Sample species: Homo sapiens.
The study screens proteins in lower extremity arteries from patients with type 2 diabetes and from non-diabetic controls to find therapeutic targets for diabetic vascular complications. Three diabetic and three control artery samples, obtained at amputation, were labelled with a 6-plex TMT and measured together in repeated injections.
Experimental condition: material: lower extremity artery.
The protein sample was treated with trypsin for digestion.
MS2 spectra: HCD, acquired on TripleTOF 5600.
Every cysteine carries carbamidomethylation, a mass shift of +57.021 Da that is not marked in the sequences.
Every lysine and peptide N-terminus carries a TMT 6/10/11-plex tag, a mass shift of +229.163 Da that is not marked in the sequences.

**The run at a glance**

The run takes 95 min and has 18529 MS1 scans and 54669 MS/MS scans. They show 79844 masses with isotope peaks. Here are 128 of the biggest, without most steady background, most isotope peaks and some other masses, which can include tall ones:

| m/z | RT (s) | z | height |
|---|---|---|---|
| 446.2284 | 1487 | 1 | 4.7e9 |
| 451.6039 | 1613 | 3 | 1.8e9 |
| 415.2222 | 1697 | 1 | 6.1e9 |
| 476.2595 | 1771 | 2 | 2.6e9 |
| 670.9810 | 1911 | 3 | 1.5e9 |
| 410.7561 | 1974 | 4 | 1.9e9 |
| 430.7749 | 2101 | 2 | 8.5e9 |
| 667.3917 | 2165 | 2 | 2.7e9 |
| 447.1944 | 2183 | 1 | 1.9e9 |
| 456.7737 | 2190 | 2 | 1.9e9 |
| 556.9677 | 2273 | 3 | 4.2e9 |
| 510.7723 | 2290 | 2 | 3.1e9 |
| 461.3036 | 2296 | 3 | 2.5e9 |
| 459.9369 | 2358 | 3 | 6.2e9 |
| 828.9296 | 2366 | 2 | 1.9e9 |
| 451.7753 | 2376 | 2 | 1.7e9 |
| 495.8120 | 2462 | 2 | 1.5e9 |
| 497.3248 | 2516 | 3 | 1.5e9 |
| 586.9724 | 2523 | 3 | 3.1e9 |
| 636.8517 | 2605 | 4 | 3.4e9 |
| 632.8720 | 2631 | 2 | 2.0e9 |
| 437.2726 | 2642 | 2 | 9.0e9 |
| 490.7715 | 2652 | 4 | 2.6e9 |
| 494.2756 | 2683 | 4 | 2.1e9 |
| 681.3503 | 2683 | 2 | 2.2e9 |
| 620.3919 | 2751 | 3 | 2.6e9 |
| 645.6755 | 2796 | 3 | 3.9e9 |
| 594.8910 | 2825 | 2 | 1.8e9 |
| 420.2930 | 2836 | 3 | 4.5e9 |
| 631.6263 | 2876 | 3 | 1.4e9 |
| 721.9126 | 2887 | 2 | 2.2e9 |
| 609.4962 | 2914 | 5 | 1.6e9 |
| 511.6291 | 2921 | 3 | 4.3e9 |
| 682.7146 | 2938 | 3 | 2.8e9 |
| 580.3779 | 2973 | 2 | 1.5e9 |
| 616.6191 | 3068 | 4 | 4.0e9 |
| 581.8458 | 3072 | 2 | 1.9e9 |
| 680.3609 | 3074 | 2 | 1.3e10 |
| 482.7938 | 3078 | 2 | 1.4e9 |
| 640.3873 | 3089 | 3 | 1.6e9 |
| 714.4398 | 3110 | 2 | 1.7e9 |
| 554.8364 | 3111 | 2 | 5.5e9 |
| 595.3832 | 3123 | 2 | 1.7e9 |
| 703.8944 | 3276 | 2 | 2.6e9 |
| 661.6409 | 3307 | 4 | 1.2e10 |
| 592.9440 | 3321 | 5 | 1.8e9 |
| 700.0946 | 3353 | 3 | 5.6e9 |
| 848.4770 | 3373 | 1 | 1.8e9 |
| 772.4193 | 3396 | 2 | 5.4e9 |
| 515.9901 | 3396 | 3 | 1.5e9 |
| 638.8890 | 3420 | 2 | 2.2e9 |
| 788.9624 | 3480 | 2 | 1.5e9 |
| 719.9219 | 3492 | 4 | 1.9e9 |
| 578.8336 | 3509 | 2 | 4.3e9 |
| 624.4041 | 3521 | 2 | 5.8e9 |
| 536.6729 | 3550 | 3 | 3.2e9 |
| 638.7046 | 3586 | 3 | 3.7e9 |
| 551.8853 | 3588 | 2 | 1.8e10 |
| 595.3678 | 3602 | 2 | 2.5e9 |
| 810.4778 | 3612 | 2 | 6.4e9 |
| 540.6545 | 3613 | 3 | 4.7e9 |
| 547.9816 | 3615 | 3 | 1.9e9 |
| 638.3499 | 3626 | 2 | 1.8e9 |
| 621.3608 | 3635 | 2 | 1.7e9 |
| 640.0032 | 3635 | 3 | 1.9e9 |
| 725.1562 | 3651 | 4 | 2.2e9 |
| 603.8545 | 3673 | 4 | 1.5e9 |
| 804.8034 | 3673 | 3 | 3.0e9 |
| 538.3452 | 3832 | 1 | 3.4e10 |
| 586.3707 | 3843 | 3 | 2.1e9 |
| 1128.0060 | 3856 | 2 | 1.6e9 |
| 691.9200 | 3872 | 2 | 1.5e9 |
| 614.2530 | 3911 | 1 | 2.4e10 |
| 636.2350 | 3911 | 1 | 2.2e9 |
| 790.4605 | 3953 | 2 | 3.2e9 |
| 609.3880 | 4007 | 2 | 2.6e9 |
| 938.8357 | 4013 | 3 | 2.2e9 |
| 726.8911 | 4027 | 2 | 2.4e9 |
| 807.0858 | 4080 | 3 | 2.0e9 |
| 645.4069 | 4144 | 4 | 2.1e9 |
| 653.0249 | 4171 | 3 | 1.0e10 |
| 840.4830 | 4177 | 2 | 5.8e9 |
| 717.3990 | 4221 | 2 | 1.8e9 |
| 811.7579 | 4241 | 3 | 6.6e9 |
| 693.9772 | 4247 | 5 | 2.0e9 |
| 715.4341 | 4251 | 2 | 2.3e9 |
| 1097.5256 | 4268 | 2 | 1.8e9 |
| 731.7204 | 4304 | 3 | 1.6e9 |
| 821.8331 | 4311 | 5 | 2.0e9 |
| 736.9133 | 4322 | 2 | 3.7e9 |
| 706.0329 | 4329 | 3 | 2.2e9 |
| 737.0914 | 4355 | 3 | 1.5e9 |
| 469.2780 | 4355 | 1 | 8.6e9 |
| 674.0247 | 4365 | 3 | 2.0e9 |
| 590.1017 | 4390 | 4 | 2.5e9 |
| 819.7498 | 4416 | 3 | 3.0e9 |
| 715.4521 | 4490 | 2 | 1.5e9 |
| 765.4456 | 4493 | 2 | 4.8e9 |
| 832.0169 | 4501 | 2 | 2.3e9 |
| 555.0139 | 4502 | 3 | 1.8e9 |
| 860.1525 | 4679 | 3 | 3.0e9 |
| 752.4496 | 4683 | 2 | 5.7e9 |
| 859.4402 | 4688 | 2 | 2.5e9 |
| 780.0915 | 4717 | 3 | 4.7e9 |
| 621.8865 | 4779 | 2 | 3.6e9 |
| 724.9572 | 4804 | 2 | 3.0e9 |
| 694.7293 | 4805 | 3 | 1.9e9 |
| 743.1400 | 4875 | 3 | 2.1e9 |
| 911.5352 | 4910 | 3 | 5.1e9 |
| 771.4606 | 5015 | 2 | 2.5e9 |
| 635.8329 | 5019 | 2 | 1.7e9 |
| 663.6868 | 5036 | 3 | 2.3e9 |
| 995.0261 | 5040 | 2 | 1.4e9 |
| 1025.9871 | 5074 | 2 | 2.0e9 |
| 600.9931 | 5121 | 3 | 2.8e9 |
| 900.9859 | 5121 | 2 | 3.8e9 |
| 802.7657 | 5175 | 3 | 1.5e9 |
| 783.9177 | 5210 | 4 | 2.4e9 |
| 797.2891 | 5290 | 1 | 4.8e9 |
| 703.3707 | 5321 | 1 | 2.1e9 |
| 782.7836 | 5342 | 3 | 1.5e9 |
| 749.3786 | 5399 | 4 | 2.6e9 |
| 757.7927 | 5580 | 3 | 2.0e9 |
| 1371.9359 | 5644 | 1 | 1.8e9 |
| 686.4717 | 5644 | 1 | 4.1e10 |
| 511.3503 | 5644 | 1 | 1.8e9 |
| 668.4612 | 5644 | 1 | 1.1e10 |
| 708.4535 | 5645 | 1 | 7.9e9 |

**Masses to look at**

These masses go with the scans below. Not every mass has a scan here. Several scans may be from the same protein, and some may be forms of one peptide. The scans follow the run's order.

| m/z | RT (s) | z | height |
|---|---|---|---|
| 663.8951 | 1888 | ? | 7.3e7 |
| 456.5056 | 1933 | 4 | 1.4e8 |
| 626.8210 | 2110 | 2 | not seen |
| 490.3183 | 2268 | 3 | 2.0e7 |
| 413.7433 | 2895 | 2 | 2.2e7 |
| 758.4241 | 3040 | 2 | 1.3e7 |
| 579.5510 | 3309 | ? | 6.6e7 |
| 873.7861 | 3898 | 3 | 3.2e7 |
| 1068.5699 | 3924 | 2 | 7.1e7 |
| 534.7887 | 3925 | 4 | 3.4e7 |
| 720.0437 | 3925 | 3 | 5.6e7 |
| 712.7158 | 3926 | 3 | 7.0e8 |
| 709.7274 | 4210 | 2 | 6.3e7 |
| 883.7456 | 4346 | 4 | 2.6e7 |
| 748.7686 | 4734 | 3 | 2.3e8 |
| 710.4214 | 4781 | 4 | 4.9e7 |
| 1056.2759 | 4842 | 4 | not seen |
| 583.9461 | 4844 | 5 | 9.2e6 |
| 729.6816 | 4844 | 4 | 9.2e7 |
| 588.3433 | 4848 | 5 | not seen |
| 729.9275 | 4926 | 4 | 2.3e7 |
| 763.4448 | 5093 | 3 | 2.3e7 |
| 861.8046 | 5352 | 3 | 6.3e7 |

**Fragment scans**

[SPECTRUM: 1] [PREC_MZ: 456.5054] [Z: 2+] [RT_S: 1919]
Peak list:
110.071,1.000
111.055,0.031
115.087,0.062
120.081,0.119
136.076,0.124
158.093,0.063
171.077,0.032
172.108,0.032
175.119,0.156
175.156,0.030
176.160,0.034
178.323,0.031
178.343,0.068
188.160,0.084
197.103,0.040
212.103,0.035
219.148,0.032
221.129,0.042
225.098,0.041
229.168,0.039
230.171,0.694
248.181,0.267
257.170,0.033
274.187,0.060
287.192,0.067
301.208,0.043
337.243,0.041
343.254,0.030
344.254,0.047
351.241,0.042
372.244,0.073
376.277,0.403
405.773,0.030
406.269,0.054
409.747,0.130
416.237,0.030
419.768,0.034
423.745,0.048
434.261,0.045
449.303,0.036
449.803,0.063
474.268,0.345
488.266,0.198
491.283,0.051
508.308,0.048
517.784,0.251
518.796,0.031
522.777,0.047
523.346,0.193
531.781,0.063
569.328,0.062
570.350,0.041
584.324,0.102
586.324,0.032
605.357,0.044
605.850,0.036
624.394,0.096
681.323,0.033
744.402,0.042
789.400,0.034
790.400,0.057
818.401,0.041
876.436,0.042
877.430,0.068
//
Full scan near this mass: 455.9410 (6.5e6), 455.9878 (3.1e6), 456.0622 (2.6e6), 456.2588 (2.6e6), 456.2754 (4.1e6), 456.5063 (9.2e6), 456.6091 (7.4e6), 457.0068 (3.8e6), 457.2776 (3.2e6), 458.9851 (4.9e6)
Proposed peptides: no peptide assigned

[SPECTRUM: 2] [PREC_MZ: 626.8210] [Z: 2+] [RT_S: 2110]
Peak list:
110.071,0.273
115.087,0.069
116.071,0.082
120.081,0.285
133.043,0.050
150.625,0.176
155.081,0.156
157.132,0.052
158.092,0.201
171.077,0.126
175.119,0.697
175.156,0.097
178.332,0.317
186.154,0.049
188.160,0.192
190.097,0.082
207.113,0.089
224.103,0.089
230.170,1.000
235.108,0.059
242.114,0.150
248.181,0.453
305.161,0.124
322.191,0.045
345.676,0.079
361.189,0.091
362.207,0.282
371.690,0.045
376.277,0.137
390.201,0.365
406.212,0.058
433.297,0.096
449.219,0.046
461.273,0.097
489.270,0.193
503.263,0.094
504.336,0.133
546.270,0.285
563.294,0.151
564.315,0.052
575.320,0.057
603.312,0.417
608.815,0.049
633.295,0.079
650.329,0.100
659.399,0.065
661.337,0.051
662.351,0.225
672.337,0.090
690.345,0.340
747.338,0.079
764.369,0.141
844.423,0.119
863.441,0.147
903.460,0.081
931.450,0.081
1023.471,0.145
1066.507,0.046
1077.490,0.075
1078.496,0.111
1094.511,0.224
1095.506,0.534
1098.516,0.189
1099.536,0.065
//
Proposed peptides:
- CVNSPGSFR 99%
Source protein: Fibulin-1 (FBLN1, P23142)
Ions assigned:
175.119 y1
322.191 y2
563.294 y5
650.329 y6
764.369 y7
863.441 y8
390.201 b1
489.270 b2
603.312 b3
690.345 b4
844.423 b6
931.450 b7
158.092 y1-NH3
305.161 y2-NH3
449.219 y4-NH3
546.270 y5-NH3
633.295 y6-NH3
747.338 y7-NH3
672.337 b4-H2O
362.207 a1
461.273 a2
575.320 a3
662.351 a4
903.460 a7
155.081 int. PG
207.113 int. SF-CO
224.103 int. SPG-H2O
235.108 int. SF
242.114 int. SPG
120.081 immonium F
133.043 immonium C(cam)
230.170 tag ion

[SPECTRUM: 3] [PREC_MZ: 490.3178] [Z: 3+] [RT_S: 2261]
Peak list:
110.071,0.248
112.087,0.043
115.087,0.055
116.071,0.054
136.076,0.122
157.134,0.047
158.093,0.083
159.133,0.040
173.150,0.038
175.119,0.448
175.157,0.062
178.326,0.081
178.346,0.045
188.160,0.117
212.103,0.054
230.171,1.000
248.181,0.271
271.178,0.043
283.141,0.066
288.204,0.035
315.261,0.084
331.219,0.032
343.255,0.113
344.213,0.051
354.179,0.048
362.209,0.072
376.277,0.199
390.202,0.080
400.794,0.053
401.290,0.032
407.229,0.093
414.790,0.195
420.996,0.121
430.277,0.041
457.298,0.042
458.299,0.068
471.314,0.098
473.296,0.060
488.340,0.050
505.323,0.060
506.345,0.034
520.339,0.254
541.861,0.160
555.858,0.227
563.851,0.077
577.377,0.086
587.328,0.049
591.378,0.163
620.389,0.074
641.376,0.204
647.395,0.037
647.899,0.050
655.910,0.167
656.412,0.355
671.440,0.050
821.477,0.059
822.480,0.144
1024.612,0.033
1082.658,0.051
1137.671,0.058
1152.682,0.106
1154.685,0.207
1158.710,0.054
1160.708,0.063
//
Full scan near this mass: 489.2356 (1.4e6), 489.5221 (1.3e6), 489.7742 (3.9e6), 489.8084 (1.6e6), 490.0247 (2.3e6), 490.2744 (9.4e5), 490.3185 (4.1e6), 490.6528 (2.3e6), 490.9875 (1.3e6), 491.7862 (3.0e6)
Proposed peptides:
- LQKPNAAIR 99%
Source protein: Putative protein FAM10A4 (ST13P4, Q8IZP2) (or a close relative)
Ions assigned:
175.119 y1
288.204 y2
430.277 y4
641.376 y6
563.851 y8++
343.255 b1
471.314 b2
414.790 b3++
520.339 b5++
555.858 b6++
591.378 b7++
158.093 y1-NH3
271.178 y2-NH3
315.261 a1
283.141 int. PNA
354.179 int. PNAA
112.087 immonium R-NH3
230.171 tag ion

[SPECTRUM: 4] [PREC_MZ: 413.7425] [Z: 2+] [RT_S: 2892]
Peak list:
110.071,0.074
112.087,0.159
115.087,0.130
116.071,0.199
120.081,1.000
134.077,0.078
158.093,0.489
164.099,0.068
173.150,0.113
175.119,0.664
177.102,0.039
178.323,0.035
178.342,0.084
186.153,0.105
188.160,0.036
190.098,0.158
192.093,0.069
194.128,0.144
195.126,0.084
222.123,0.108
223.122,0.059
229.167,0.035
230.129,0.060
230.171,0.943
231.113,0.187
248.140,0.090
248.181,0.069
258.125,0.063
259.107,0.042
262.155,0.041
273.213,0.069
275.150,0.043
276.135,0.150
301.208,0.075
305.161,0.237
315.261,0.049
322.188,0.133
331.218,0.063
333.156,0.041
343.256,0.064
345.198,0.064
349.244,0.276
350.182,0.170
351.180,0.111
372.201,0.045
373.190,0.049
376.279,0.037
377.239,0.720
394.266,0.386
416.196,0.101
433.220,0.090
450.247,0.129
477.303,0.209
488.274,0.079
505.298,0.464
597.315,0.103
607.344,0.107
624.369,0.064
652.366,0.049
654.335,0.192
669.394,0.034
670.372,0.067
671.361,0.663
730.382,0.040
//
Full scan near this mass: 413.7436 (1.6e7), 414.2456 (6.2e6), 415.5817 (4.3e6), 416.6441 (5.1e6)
Proposed peptides: no reliable match

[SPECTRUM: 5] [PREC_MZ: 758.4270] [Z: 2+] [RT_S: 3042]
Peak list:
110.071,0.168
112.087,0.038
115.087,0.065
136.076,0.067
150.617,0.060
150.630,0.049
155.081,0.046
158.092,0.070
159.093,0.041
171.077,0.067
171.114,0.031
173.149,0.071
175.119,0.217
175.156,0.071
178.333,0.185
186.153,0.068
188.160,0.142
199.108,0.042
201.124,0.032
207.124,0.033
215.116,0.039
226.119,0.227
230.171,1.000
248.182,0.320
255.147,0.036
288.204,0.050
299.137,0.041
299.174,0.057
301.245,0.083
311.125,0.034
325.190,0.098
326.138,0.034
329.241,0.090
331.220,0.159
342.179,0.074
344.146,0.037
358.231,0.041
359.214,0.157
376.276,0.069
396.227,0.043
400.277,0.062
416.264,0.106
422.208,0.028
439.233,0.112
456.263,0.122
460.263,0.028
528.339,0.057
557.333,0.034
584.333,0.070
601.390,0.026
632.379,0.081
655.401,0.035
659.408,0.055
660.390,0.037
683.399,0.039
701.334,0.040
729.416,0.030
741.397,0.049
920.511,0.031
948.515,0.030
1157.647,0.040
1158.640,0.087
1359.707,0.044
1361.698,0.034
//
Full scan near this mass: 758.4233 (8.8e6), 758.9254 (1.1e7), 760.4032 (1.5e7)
Proposed peptides:
- EPQVYTLPPSR 65%
Source protein: Immunoglobulin gamma-1 heavy chain (P0DOX5) (or a close relative), if the peptide is right
Ions assigned:
175.119 y1
359.214 b1
456.263 b2
584.333 b3
683.399 b4
1157.647 b8
158.092 y1-NH3
342.179 y3-NH3
439.233 y4-NH3
331.220 a1
655.401 a4
325.190 int. PQV
112.087 immonium R-NH3
136.076 immonium Y
230.171 tag ion

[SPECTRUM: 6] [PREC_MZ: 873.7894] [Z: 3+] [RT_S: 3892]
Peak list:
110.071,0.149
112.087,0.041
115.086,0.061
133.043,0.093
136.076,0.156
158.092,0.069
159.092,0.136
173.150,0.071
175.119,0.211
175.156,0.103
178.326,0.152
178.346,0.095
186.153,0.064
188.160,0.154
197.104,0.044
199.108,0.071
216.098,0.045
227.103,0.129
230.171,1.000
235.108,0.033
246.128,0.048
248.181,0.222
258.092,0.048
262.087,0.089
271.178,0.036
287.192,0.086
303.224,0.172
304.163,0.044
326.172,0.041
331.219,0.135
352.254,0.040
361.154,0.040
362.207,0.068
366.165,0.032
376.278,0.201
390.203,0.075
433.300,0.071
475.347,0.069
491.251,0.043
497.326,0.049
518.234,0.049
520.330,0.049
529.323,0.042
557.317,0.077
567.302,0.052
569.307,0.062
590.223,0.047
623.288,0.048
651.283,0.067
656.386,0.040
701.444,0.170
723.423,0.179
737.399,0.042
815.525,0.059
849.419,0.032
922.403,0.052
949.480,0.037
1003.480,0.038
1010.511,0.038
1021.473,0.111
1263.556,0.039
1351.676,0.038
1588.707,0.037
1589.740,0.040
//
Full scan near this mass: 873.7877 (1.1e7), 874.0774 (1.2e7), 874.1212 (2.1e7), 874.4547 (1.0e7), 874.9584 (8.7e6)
Proposed peptides:
- TPEVTCVVVDVSHEDPEVK, carrying a sodium ion in place of a proton (+21.982 Da) at an undetermined site 40%
Source protein: Immunoglobulin gamma-1 heavy chain (P0DOX5) (or a close relative), if the peptide is right
Ions assigned:
376.278 y1
475.347 y2
723.423 y4
331.219 b1
557.317 b3
656.386 b4
949.480 y6-H2O
303.224 a1
529.323 a3
110.071 immonium H
133.043 immonium C(cam)
230.171 tag ion

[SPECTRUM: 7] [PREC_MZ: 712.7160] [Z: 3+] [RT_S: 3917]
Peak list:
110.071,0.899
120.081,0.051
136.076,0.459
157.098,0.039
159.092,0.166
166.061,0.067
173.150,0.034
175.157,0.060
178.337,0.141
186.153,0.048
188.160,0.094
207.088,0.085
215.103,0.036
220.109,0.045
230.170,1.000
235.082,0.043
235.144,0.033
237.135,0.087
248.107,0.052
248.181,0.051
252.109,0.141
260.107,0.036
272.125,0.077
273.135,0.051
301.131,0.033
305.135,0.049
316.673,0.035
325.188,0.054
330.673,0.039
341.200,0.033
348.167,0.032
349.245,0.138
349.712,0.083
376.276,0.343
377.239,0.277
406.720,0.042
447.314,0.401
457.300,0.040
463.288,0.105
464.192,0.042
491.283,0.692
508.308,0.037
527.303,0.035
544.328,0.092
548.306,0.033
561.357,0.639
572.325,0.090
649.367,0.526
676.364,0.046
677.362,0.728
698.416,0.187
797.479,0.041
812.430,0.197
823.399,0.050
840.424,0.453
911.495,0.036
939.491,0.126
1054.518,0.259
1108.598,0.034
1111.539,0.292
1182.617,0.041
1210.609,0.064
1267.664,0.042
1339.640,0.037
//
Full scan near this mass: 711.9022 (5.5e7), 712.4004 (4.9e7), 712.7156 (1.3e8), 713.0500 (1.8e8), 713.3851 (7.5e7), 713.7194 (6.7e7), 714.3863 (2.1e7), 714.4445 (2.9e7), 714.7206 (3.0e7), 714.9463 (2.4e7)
Proposed peptides:
- FNWYVDGVEVHNAK 99%
Source protein: Immunoglobulin gamma-1 heavy chain (P0DOX5) (or a close relative)
Ions assigned:
376.276 y1
447.314 y2
561.357 y3
698.416 y4
349.712 y4++
797.479 y5
377.239 b1
491.283 b2
677.362 b3
840.424 b4
939.491 b5
1054.518 b6
1111.539 b7
1210.609 b8
544.328 y3-NH3
341.200 y4-NH3++
823.399 b4-NH3
349.245 a1
463.288 a2
649.367 a3
812.430 a4
911.495 a5
1182.617 a8
157.098 int. GV
215.103 int. VD
237.135 int. VH
252.109 int. HN
272.125 int. VDG
273.135 int. NW-CO
301.131 int. NW
464.192 int. NWY
110.071 immonium H
120.081 immonium F
136.076 immonium Y
159.092 immonium W
230.170 tag ion

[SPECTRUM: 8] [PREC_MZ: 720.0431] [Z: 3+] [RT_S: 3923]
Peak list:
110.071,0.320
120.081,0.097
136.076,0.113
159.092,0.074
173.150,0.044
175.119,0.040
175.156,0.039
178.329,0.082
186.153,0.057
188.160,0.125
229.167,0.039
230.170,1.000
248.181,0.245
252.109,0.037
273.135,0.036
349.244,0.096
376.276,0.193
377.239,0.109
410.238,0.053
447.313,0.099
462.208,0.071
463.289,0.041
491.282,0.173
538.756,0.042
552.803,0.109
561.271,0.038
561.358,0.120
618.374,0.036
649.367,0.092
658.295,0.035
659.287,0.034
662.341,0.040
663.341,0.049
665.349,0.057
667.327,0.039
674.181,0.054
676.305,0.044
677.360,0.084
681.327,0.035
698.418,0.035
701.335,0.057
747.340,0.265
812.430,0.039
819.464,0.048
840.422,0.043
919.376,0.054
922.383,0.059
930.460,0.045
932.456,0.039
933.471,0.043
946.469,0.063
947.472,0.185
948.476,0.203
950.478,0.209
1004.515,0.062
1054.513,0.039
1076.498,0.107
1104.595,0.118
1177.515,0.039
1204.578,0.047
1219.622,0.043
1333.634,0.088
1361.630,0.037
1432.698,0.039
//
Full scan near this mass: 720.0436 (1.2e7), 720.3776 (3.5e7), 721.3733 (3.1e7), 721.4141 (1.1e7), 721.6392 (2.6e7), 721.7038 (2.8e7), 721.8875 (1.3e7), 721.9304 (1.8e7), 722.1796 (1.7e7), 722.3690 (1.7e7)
Proposed peptides: no reliable match

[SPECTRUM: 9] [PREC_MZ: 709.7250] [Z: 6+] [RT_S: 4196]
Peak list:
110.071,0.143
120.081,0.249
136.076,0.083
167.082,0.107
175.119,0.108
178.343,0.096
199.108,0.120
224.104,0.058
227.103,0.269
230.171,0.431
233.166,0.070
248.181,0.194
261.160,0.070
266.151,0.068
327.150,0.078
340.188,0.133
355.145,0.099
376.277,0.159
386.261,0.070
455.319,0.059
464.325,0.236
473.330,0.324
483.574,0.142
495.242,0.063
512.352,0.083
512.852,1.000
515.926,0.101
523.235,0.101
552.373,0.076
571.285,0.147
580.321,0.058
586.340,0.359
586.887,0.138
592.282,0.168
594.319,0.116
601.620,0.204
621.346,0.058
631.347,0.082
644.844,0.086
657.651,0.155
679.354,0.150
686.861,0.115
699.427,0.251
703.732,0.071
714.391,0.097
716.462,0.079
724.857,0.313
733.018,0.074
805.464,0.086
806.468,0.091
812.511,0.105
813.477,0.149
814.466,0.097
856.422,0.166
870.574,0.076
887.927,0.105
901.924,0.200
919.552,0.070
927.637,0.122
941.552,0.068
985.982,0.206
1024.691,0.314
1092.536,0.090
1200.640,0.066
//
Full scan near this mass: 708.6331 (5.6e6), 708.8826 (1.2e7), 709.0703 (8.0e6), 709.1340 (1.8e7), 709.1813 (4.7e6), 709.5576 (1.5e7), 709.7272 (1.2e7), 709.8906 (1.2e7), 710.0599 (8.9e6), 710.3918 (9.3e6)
Proposed peptides:
- SCDKTHTCPPCPAPELLGGPSVFLFPPKPK isolated at M+2 90%
Source protein: Immunoglobulin gamma-1 heavy chain (P0DOX5) (or a close relative)
Ions assigned:
376.277 y1
473.330 y2
927.637 y4
464.325 y4++
1024.691 y5
512.852 y5++
716.462 y8++
594.319 b6++
644.844 b7++
724.857 b8++
483.574 b8+++
515.926 b9+++
901.924 b11++
601.620 b11+++
657.651 b13+++
733.018 b15+++
455.319 y2-H2O
199.108 int. PE-CO
227.103 int. PE
233.166 int. FL-CO
261.160 int. FL
266.151 int. PAP
340.188 int. PEL
355.145 int. CPP
523.235 int. PPCPA
552.373 int. PPK
110.071 immonium H
120.081 immonium F
230.171 tag ion

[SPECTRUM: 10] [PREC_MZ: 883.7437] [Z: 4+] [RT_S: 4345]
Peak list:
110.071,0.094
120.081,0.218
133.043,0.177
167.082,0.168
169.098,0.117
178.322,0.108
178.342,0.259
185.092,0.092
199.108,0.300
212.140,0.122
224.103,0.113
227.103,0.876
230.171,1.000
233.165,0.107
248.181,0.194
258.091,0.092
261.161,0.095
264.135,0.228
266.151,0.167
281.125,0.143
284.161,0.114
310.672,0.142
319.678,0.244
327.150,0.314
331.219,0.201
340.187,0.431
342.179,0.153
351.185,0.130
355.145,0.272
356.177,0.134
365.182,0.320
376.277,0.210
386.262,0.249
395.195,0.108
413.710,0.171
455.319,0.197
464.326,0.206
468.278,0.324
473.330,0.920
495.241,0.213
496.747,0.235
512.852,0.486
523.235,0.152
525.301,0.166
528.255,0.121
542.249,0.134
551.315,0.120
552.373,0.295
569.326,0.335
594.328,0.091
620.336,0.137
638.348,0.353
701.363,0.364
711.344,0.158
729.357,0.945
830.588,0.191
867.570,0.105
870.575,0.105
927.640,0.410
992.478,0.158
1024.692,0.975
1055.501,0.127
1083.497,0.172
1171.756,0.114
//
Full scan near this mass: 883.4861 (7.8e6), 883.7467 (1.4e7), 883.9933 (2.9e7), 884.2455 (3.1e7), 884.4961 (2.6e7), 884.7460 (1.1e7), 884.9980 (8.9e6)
Proposed peptides:
- THTCPPCPAPELLGGPSVFLFPPKPK 90%
Source protein: Immunoglobulin gamma-1 heavy chain (P0DOX5) (or a close relative)
Ions assigned:
376.277 y1
473.330 y2
830.588 y3
927.640 y4
464.326 y4++
1024.692 y5
512.852 y5++
1171.756 y6
331.219 b1
468.278 b2
569.326 b3
729.357 b4
365.182 b4++
413.710 b5++
1083.497 b7
542.249 b7++
455.319 y2-H2O
551.315 b3-H2O
711.344 b4-H2O
356.177 b4-H2O++
701.363 a4
1055.501 a7
167.082 int. PS-H2O
169.098 int. PA
185.092 int. PS
199.108 int. PE-CO
227.103 int. PE
233.165 int. FL-CO
258.091 int. CP
261.161 int. FL
266.151 int. PAP
284.161 int. PSV
340.187 int. PEL
342.179 int. FPP
355.145 int. CPP
395.195 int. PAPE
523.235 int. PPCPA
552.373 int. PPK
110.071 immonium H
120.081 immonium F
133.043 immonium C(cam)
230.171 tag ion

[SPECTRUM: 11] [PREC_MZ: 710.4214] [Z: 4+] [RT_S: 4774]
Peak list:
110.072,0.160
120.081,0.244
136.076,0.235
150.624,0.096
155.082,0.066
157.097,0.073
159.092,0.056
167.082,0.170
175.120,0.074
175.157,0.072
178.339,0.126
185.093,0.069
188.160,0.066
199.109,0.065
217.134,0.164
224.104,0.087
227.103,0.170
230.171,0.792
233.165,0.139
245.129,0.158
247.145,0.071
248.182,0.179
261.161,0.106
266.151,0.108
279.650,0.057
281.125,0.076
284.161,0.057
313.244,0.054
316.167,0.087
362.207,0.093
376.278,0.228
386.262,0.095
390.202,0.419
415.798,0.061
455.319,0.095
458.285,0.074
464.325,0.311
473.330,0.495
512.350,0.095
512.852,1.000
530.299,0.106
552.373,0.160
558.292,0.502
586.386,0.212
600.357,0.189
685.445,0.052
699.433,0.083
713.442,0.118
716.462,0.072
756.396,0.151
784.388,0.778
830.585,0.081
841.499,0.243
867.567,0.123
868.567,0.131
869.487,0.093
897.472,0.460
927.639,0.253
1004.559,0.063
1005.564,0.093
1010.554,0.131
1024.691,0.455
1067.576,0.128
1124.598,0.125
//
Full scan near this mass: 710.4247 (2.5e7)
Against scan 10, the neutral mass is about 693.29 Da lighter. Recurring here: that scan's y1, y2, y3, y4, y4++, y5 and y5++. Moved by the same mass: scan 10's b7 to 390.202 (b1 here).
Proposed peptides:
- CPAPELLGGPSVFLFPPKPK 99%
Source protein: Immunoglobulin gamma-1 heavy chain (P0DOX5) (or a close relative)
Ions assigned:
376.278 y1
473.330 y2
830.585 y3
415.798 y3++
927.639 y4
464.325 y4++
1024.691 y5
512.852 y5++
586.386 y6++
716.462 y8++
390.202 b1
558.292 b3
784.388 b5
897.472 b6
1010.554 b7
1067.576 b8
1124.598 b9
455.319 y2-H2O
362.207 a1
530.299 a3
756.396 a5
155.082 int. GP
157.097 int. PS-CO
167.082 int. PS-H2O
185.093 int. PS
199.109 int. PE-CO
217.134 int. FP-CO
227.103 int. PE
233.165 int. FL-CO
245.129 int. FP
247.145 int. VF
261.161 int. FL
266.151 int. PAP
284.161 int. PSV
552.373 int. PPK
120.081 immonium F
230.171 tag ion

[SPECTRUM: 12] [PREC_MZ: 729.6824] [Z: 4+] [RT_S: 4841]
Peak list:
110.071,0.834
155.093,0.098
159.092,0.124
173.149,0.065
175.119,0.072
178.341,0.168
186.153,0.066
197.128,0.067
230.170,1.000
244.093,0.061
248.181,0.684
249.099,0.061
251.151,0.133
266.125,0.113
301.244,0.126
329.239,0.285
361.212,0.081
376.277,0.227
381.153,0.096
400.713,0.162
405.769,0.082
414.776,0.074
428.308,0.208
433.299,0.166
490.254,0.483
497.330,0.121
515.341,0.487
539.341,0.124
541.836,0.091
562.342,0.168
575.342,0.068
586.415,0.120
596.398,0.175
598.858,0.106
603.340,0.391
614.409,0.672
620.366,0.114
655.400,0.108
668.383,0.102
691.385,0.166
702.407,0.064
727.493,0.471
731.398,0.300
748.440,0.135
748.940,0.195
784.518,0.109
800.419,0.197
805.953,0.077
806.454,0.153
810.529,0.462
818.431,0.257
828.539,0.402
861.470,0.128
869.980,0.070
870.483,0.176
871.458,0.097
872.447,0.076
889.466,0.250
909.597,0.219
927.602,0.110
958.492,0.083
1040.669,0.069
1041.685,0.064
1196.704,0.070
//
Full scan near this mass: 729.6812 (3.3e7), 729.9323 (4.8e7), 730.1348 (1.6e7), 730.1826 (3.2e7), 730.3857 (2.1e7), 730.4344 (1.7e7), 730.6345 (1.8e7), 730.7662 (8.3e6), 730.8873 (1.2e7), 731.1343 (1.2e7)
Proposed peptides:
- VVSVLTVLHQDWLNGKEYK 99%
Source protein: Immunoglobulin gamma-1 heavy chain (P0DOX5) (or a close relative)
Ions assigned:
376.277 y1
539.341 y2
668.383 y3
541.836 y5++
1196.704 y6
598.858 y6++
655.400 y7++
748.440 y8++
805.953 y9++
869.980 y10++
329.239 b1
428.308 b2
515.341 b3
614.409 b4
727.493 b5
828.539 b6
927.602 b7
861.470 y10-NH3++
497.330 b3-H2O
596.398 b4-H2O
810.529 b6-H2O
909.597 b7-H2O
702.407 b11-NH3++
301.244 a1
586.415 a4
244.093 int. QD
251.151 int. LH
266.125 int. HQ
381.153 int. HQD
110.071 immonium H
159.092 immonium W
230.170 tag ion
748.940 y8++ isotope

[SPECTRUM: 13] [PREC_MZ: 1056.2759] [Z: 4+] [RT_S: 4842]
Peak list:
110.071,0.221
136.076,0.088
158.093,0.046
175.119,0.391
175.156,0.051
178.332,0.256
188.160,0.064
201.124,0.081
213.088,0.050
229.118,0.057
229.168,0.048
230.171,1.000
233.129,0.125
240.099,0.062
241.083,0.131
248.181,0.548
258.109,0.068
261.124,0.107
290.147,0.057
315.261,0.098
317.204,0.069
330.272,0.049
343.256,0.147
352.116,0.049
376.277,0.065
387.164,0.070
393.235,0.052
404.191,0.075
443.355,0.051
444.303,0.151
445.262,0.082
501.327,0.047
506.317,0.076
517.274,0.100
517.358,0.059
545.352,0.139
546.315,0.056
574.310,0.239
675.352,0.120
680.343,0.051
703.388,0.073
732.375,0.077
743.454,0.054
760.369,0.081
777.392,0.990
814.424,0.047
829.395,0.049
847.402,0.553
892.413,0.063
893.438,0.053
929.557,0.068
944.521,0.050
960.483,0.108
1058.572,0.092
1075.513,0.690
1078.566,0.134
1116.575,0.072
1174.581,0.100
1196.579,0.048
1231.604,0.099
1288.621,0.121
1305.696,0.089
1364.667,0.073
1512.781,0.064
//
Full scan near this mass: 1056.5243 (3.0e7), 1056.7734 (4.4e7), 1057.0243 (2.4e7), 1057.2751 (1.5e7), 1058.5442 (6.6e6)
Proposed peptides:
- SQETGDLDVGGLQETDKIIEVEEEQEDPYLNDR 99%
Source protein: Fibulin-1 (FBLN1, P23142)
Ions assigned:
175.119 y1
290.147 y2
404.191 y3
517.274 y4
680.343 y5
777.392 y6
892.413 y7
317.204 b1
445.262 b2
574.310 b3
675.352 b4
732.375 b5
847.402 b6
960.483 b7
1075.513 b8
1174.581 b9
1231.604 b10
1288.621 b11
1116.575 b17++
158.093 y1-NH3
387.164 y3-NH3
760.369 y6-NH3
829.395 b6-H2O
546.315 a3
201.124 int. DL-CO
213.088 int. DP
229.118 int. DL
233.129 int. PY-CO
240.099 int. QE-H2O
258.109 int. QE
261.124 int. PY
703.388 int. ETDK
136.076 immonium Y
230.171 tag ion

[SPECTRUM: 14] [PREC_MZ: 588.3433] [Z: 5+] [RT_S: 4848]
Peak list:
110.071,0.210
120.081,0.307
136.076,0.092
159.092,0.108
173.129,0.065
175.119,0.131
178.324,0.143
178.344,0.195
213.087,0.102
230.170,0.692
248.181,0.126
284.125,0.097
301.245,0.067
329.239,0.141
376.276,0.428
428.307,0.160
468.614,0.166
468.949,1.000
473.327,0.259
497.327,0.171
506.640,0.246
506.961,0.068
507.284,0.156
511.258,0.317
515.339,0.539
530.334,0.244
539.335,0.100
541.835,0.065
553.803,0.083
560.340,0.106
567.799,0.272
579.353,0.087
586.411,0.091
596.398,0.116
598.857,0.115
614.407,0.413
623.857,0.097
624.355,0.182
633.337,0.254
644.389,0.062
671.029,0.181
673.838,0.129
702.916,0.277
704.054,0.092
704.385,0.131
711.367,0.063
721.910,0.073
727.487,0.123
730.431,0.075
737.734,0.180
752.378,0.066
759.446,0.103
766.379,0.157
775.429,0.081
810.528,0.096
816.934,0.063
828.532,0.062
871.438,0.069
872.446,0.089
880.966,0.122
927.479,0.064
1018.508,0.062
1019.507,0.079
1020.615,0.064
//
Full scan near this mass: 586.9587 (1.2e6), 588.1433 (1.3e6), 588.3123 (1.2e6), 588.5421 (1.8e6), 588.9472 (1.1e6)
Compared with scan 12, this peptide measures about 21.98 Da heavier. The peaks in common include that scan's b3, b4, b5, b6, y1, y2, y5++ and y6++. Moved by the same mass, divided by the ion's charge: that scan's y9++ to 816.934, y10++ to 880.966.
Proposed peptides:
- VVSVLTVLHQDWLNGKEYK plus a sodium ion in place of a proton (+21.982 Da), site not determined 90%
Source protein: Immunoglobulin gamma-1 heavy chain (P0DOX5) (or a close relative)
Ions assigned:
376.276 y1
539.335 y2
541.835 y5++
598.857 y6++
816.934 y9++
880.966 y10++
633.337 y11+++
671.029 y12+++
704.054 y13+++
737.734 y14+++
775.429 y15+++
329.239 b1
428.307 b2
515.339 b3
614.407 b4
727.487 b5
828.532 b6
721.910 b11++
872.446 y10-NH3++
497.327 b3-H2O
596.398 b4-H2O
810.528 b6-H2O
301.245 a1
586.411 a4
110.071 immonium H
136.076 immonium Y
159.092 immonium W
230.170 tag ion
704.385 y13+++ isotope

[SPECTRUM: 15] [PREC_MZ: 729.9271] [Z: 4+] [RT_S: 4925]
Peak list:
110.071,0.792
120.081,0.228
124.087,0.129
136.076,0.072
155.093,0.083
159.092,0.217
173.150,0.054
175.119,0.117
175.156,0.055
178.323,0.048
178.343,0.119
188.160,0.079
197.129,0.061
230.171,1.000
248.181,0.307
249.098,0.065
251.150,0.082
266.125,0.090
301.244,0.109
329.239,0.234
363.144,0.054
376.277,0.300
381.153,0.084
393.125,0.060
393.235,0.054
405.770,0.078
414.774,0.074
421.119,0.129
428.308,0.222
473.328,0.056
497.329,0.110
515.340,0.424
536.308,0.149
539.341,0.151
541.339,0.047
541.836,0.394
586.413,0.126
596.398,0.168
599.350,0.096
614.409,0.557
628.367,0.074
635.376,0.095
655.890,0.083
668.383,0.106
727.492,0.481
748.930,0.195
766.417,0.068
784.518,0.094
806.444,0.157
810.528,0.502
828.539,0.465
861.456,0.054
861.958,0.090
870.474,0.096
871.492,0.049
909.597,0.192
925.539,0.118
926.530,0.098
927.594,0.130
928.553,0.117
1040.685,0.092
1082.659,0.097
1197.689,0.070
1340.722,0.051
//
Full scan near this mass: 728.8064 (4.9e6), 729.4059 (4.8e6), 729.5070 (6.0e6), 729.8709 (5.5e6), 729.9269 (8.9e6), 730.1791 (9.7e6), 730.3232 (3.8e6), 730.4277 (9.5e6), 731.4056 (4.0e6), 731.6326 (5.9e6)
Relative to scan 12, the neutral mass is about 0.98 Da heavier. Shared peaks include scan 12's b3, b4, b5, b6, y1, y2, y3 and y5++. Moved by the same mass, divided by the ion's charge: that scan's y6 to 1197.689, y6++ to 599.350, y7++ to 655.890, y8++ to 748.930, y9++ to 806.444.
Proposed peptides:
- VVSVLTVLHQDWLN(+0.98)GKEYK 99%
Source protein: Immunoglobulin gamma-1 heavy chain (P0DOX5) (or a close relative)
Ions assigned:
376.277 y1
539.341 y2
668.383 y3
1082.659 y5
541.836 y5++
1197.689 y6
599.350 y6++
655.890 y7++
748.930 y8++
806.444 y9++
870.474 y10++
329.239 b1
428.308 b2
515.340 b3
614.409 b4
727.492 b5
828.539 b6
1040.685 b8
861.958 y10-NH3++
497.329 b3-H2O
596.398 b4-H2O
810.528 b6-H2O
909.597 b7-H2O
301.244 a1
586.413 a4
251.150 int. LH
266.125 int. HQ
381.153 int. HQD
110.071 immonium H
136.076 immonium Y
159.092 immonium W
230.171 tag ion

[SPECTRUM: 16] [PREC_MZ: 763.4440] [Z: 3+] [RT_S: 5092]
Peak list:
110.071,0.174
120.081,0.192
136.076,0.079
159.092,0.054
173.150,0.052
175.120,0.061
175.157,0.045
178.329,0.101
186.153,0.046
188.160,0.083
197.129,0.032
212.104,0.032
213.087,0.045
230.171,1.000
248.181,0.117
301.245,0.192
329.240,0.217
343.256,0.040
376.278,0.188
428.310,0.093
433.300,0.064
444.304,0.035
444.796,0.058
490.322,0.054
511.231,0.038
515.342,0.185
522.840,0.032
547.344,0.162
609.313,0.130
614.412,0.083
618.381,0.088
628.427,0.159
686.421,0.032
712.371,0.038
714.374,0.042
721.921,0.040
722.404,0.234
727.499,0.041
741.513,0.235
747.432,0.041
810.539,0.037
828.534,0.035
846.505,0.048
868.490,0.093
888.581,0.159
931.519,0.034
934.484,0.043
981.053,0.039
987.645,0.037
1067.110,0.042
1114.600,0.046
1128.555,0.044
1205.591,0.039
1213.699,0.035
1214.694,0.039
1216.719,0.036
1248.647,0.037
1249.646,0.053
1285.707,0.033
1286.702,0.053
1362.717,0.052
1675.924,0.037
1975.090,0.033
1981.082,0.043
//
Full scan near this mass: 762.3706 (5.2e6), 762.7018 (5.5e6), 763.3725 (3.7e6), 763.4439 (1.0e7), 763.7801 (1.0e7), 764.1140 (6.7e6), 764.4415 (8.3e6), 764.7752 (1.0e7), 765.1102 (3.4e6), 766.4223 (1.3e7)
Relative to scan 14, the neutral mass is about 649.37 Da lighter. Recurring here: scan 14's b1, b2, b3, b4, b5, b11++ and y1.
Proposed peptides:
- VVSVLTVLHQDWLNGK, carrying a sodium ion in place of a proton (+21.982 Da) at an undetermined site 90%
Source protein: Immunoglobulin gamma-1 heavy chain (P0DOX5) (or a close relative)
Ions assigned:
376.278 y1
433.300 y2
547.344 y3
846.505 y5
1248.647 y8
329.240 b1
428.310 b2
515.342 b3
614.412 b4
727.499 b5
721.921 b11++
810.539 b6-H2O
301.245 a1
110.071 immonium H
159.092 immonium W
230.171 tag ion
1249.646 y8 isotope

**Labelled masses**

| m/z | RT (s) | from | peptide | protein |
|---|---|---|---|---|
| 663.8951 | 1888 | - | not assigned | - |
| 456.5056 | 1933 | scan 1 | not assigned | - |
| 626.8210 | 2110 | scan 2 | CVNSPGSFR | FBLN1 |
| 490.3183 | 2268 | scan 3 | LQKPNAAIR | ST13P4 (or a close relative) |
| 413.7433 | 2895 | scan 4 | not assigned | - |
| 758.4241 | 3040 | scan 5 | EPQVYTLPPSR (uncertain) | Immunoglobulin gamma-1 heavy chain (P0DOX5) (or a close relative), if the peptide is right |
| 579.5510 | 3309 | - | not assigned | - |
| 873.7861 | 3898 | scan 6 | TPEVTCVVVDVSHEDPEVK + a sodium ion in place of a proton (+21.982 Da) (site open) (only a guess) | Immunoglobulin gamma-1 heavy chain (P0DOX5) (or a close relative), if the peptide is right |
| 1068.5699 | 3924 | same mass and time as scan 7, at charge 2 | FNWYVDGVEVHNAK | Immunoglobulin gamma-1 heavy chain (P0DOX5) (or a close relative) |
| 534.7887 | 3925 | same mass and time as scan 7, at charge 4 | FNWYVDGVEVHNAK | Immunoglobulin gamma-1 heavy chain (P0DOX5) (or a close relative) |
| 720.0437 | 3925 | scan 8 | not assigned | - |
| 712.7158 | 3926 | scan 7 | FNWYVDGVEVHNAK | Immunoglobulin gamma-1 heavy chain (P0DOX5) (or a close relative) |
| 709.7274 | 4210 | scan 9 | SCDKTHTCPPCPAPELLGGPSVFLFPPKPK isolated at M+2 | Immunoglobulin gamma-1 heavy chain (P0DOX5) (or a close relative) |
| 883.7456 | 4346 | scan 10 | THTCPPCPAPELLGGPSVFLFPPKPK | Immunoglobulin gamma-1 heavy chain (P0DOX5) (or a close relative) |
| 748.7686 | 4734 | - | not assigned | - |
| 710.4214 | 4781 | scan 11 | CPAPELLGGPSVFLFPPKPK | Immunoglobulin gamma-1 heavy chain (P0DOX5) (or a close relative) |
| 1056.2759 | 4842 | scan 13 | SQETGDLDVGGLQETDKIIEVEEEQEDPYLNDR | FBLN1 |
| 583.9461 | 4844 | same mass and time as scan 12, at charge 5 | VVSVLTVLHQDWLNGKEYK | Immunoglobulin gamma-1 heavy chain (P0DOX5) (or a close relative) |
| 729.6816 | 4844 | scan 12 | VVSVLTVLHQDWLNGKEYK | Immunoglobulin gamma-1 heavy chain (P0DOX5) (or a close relative) |
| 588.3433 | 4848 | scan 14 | VVSVLTVLHQDWLNGKEYK with a sodium ion in place of a proton (+21.982 Da) (unlocalised) | Immunoglobulin gamma-1 heavy chain (P0DOX5) (or a close relative) |
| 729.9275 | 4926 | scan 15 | VVSVLTVLHQDWLN(+0.98)GKEYK | Immunoglobulin gamma-1 heavy chain (P0DOX5) (or a close relative) |
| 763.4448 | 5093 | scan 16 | VVSVLTVLHQDWLNGK + a sodium ion in place of a proton (+21.982 Da) (site open) | Immunoglobulin gamma-1 heavy chain (P0DOX5) (or a close relative) |
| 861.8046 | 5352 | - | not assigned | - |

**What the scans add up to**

- Scans 2 and 13: 2 peptides of Fibulin-1 (FBLN1, P23142). These scans cover residues 147-179 and 373-381 of its 703 residues.
- Scans 7, 9, 10, 11, 12, 14, 15 and 16: 6 peptides of Immunoglobulin gamma-1 heavy chain (P0DOX5). These scans cover residues 221-250, 277-290 and 304-322 of its 449 residues. Each could also come from a close relative. Scans 5 and 6 may belong here too.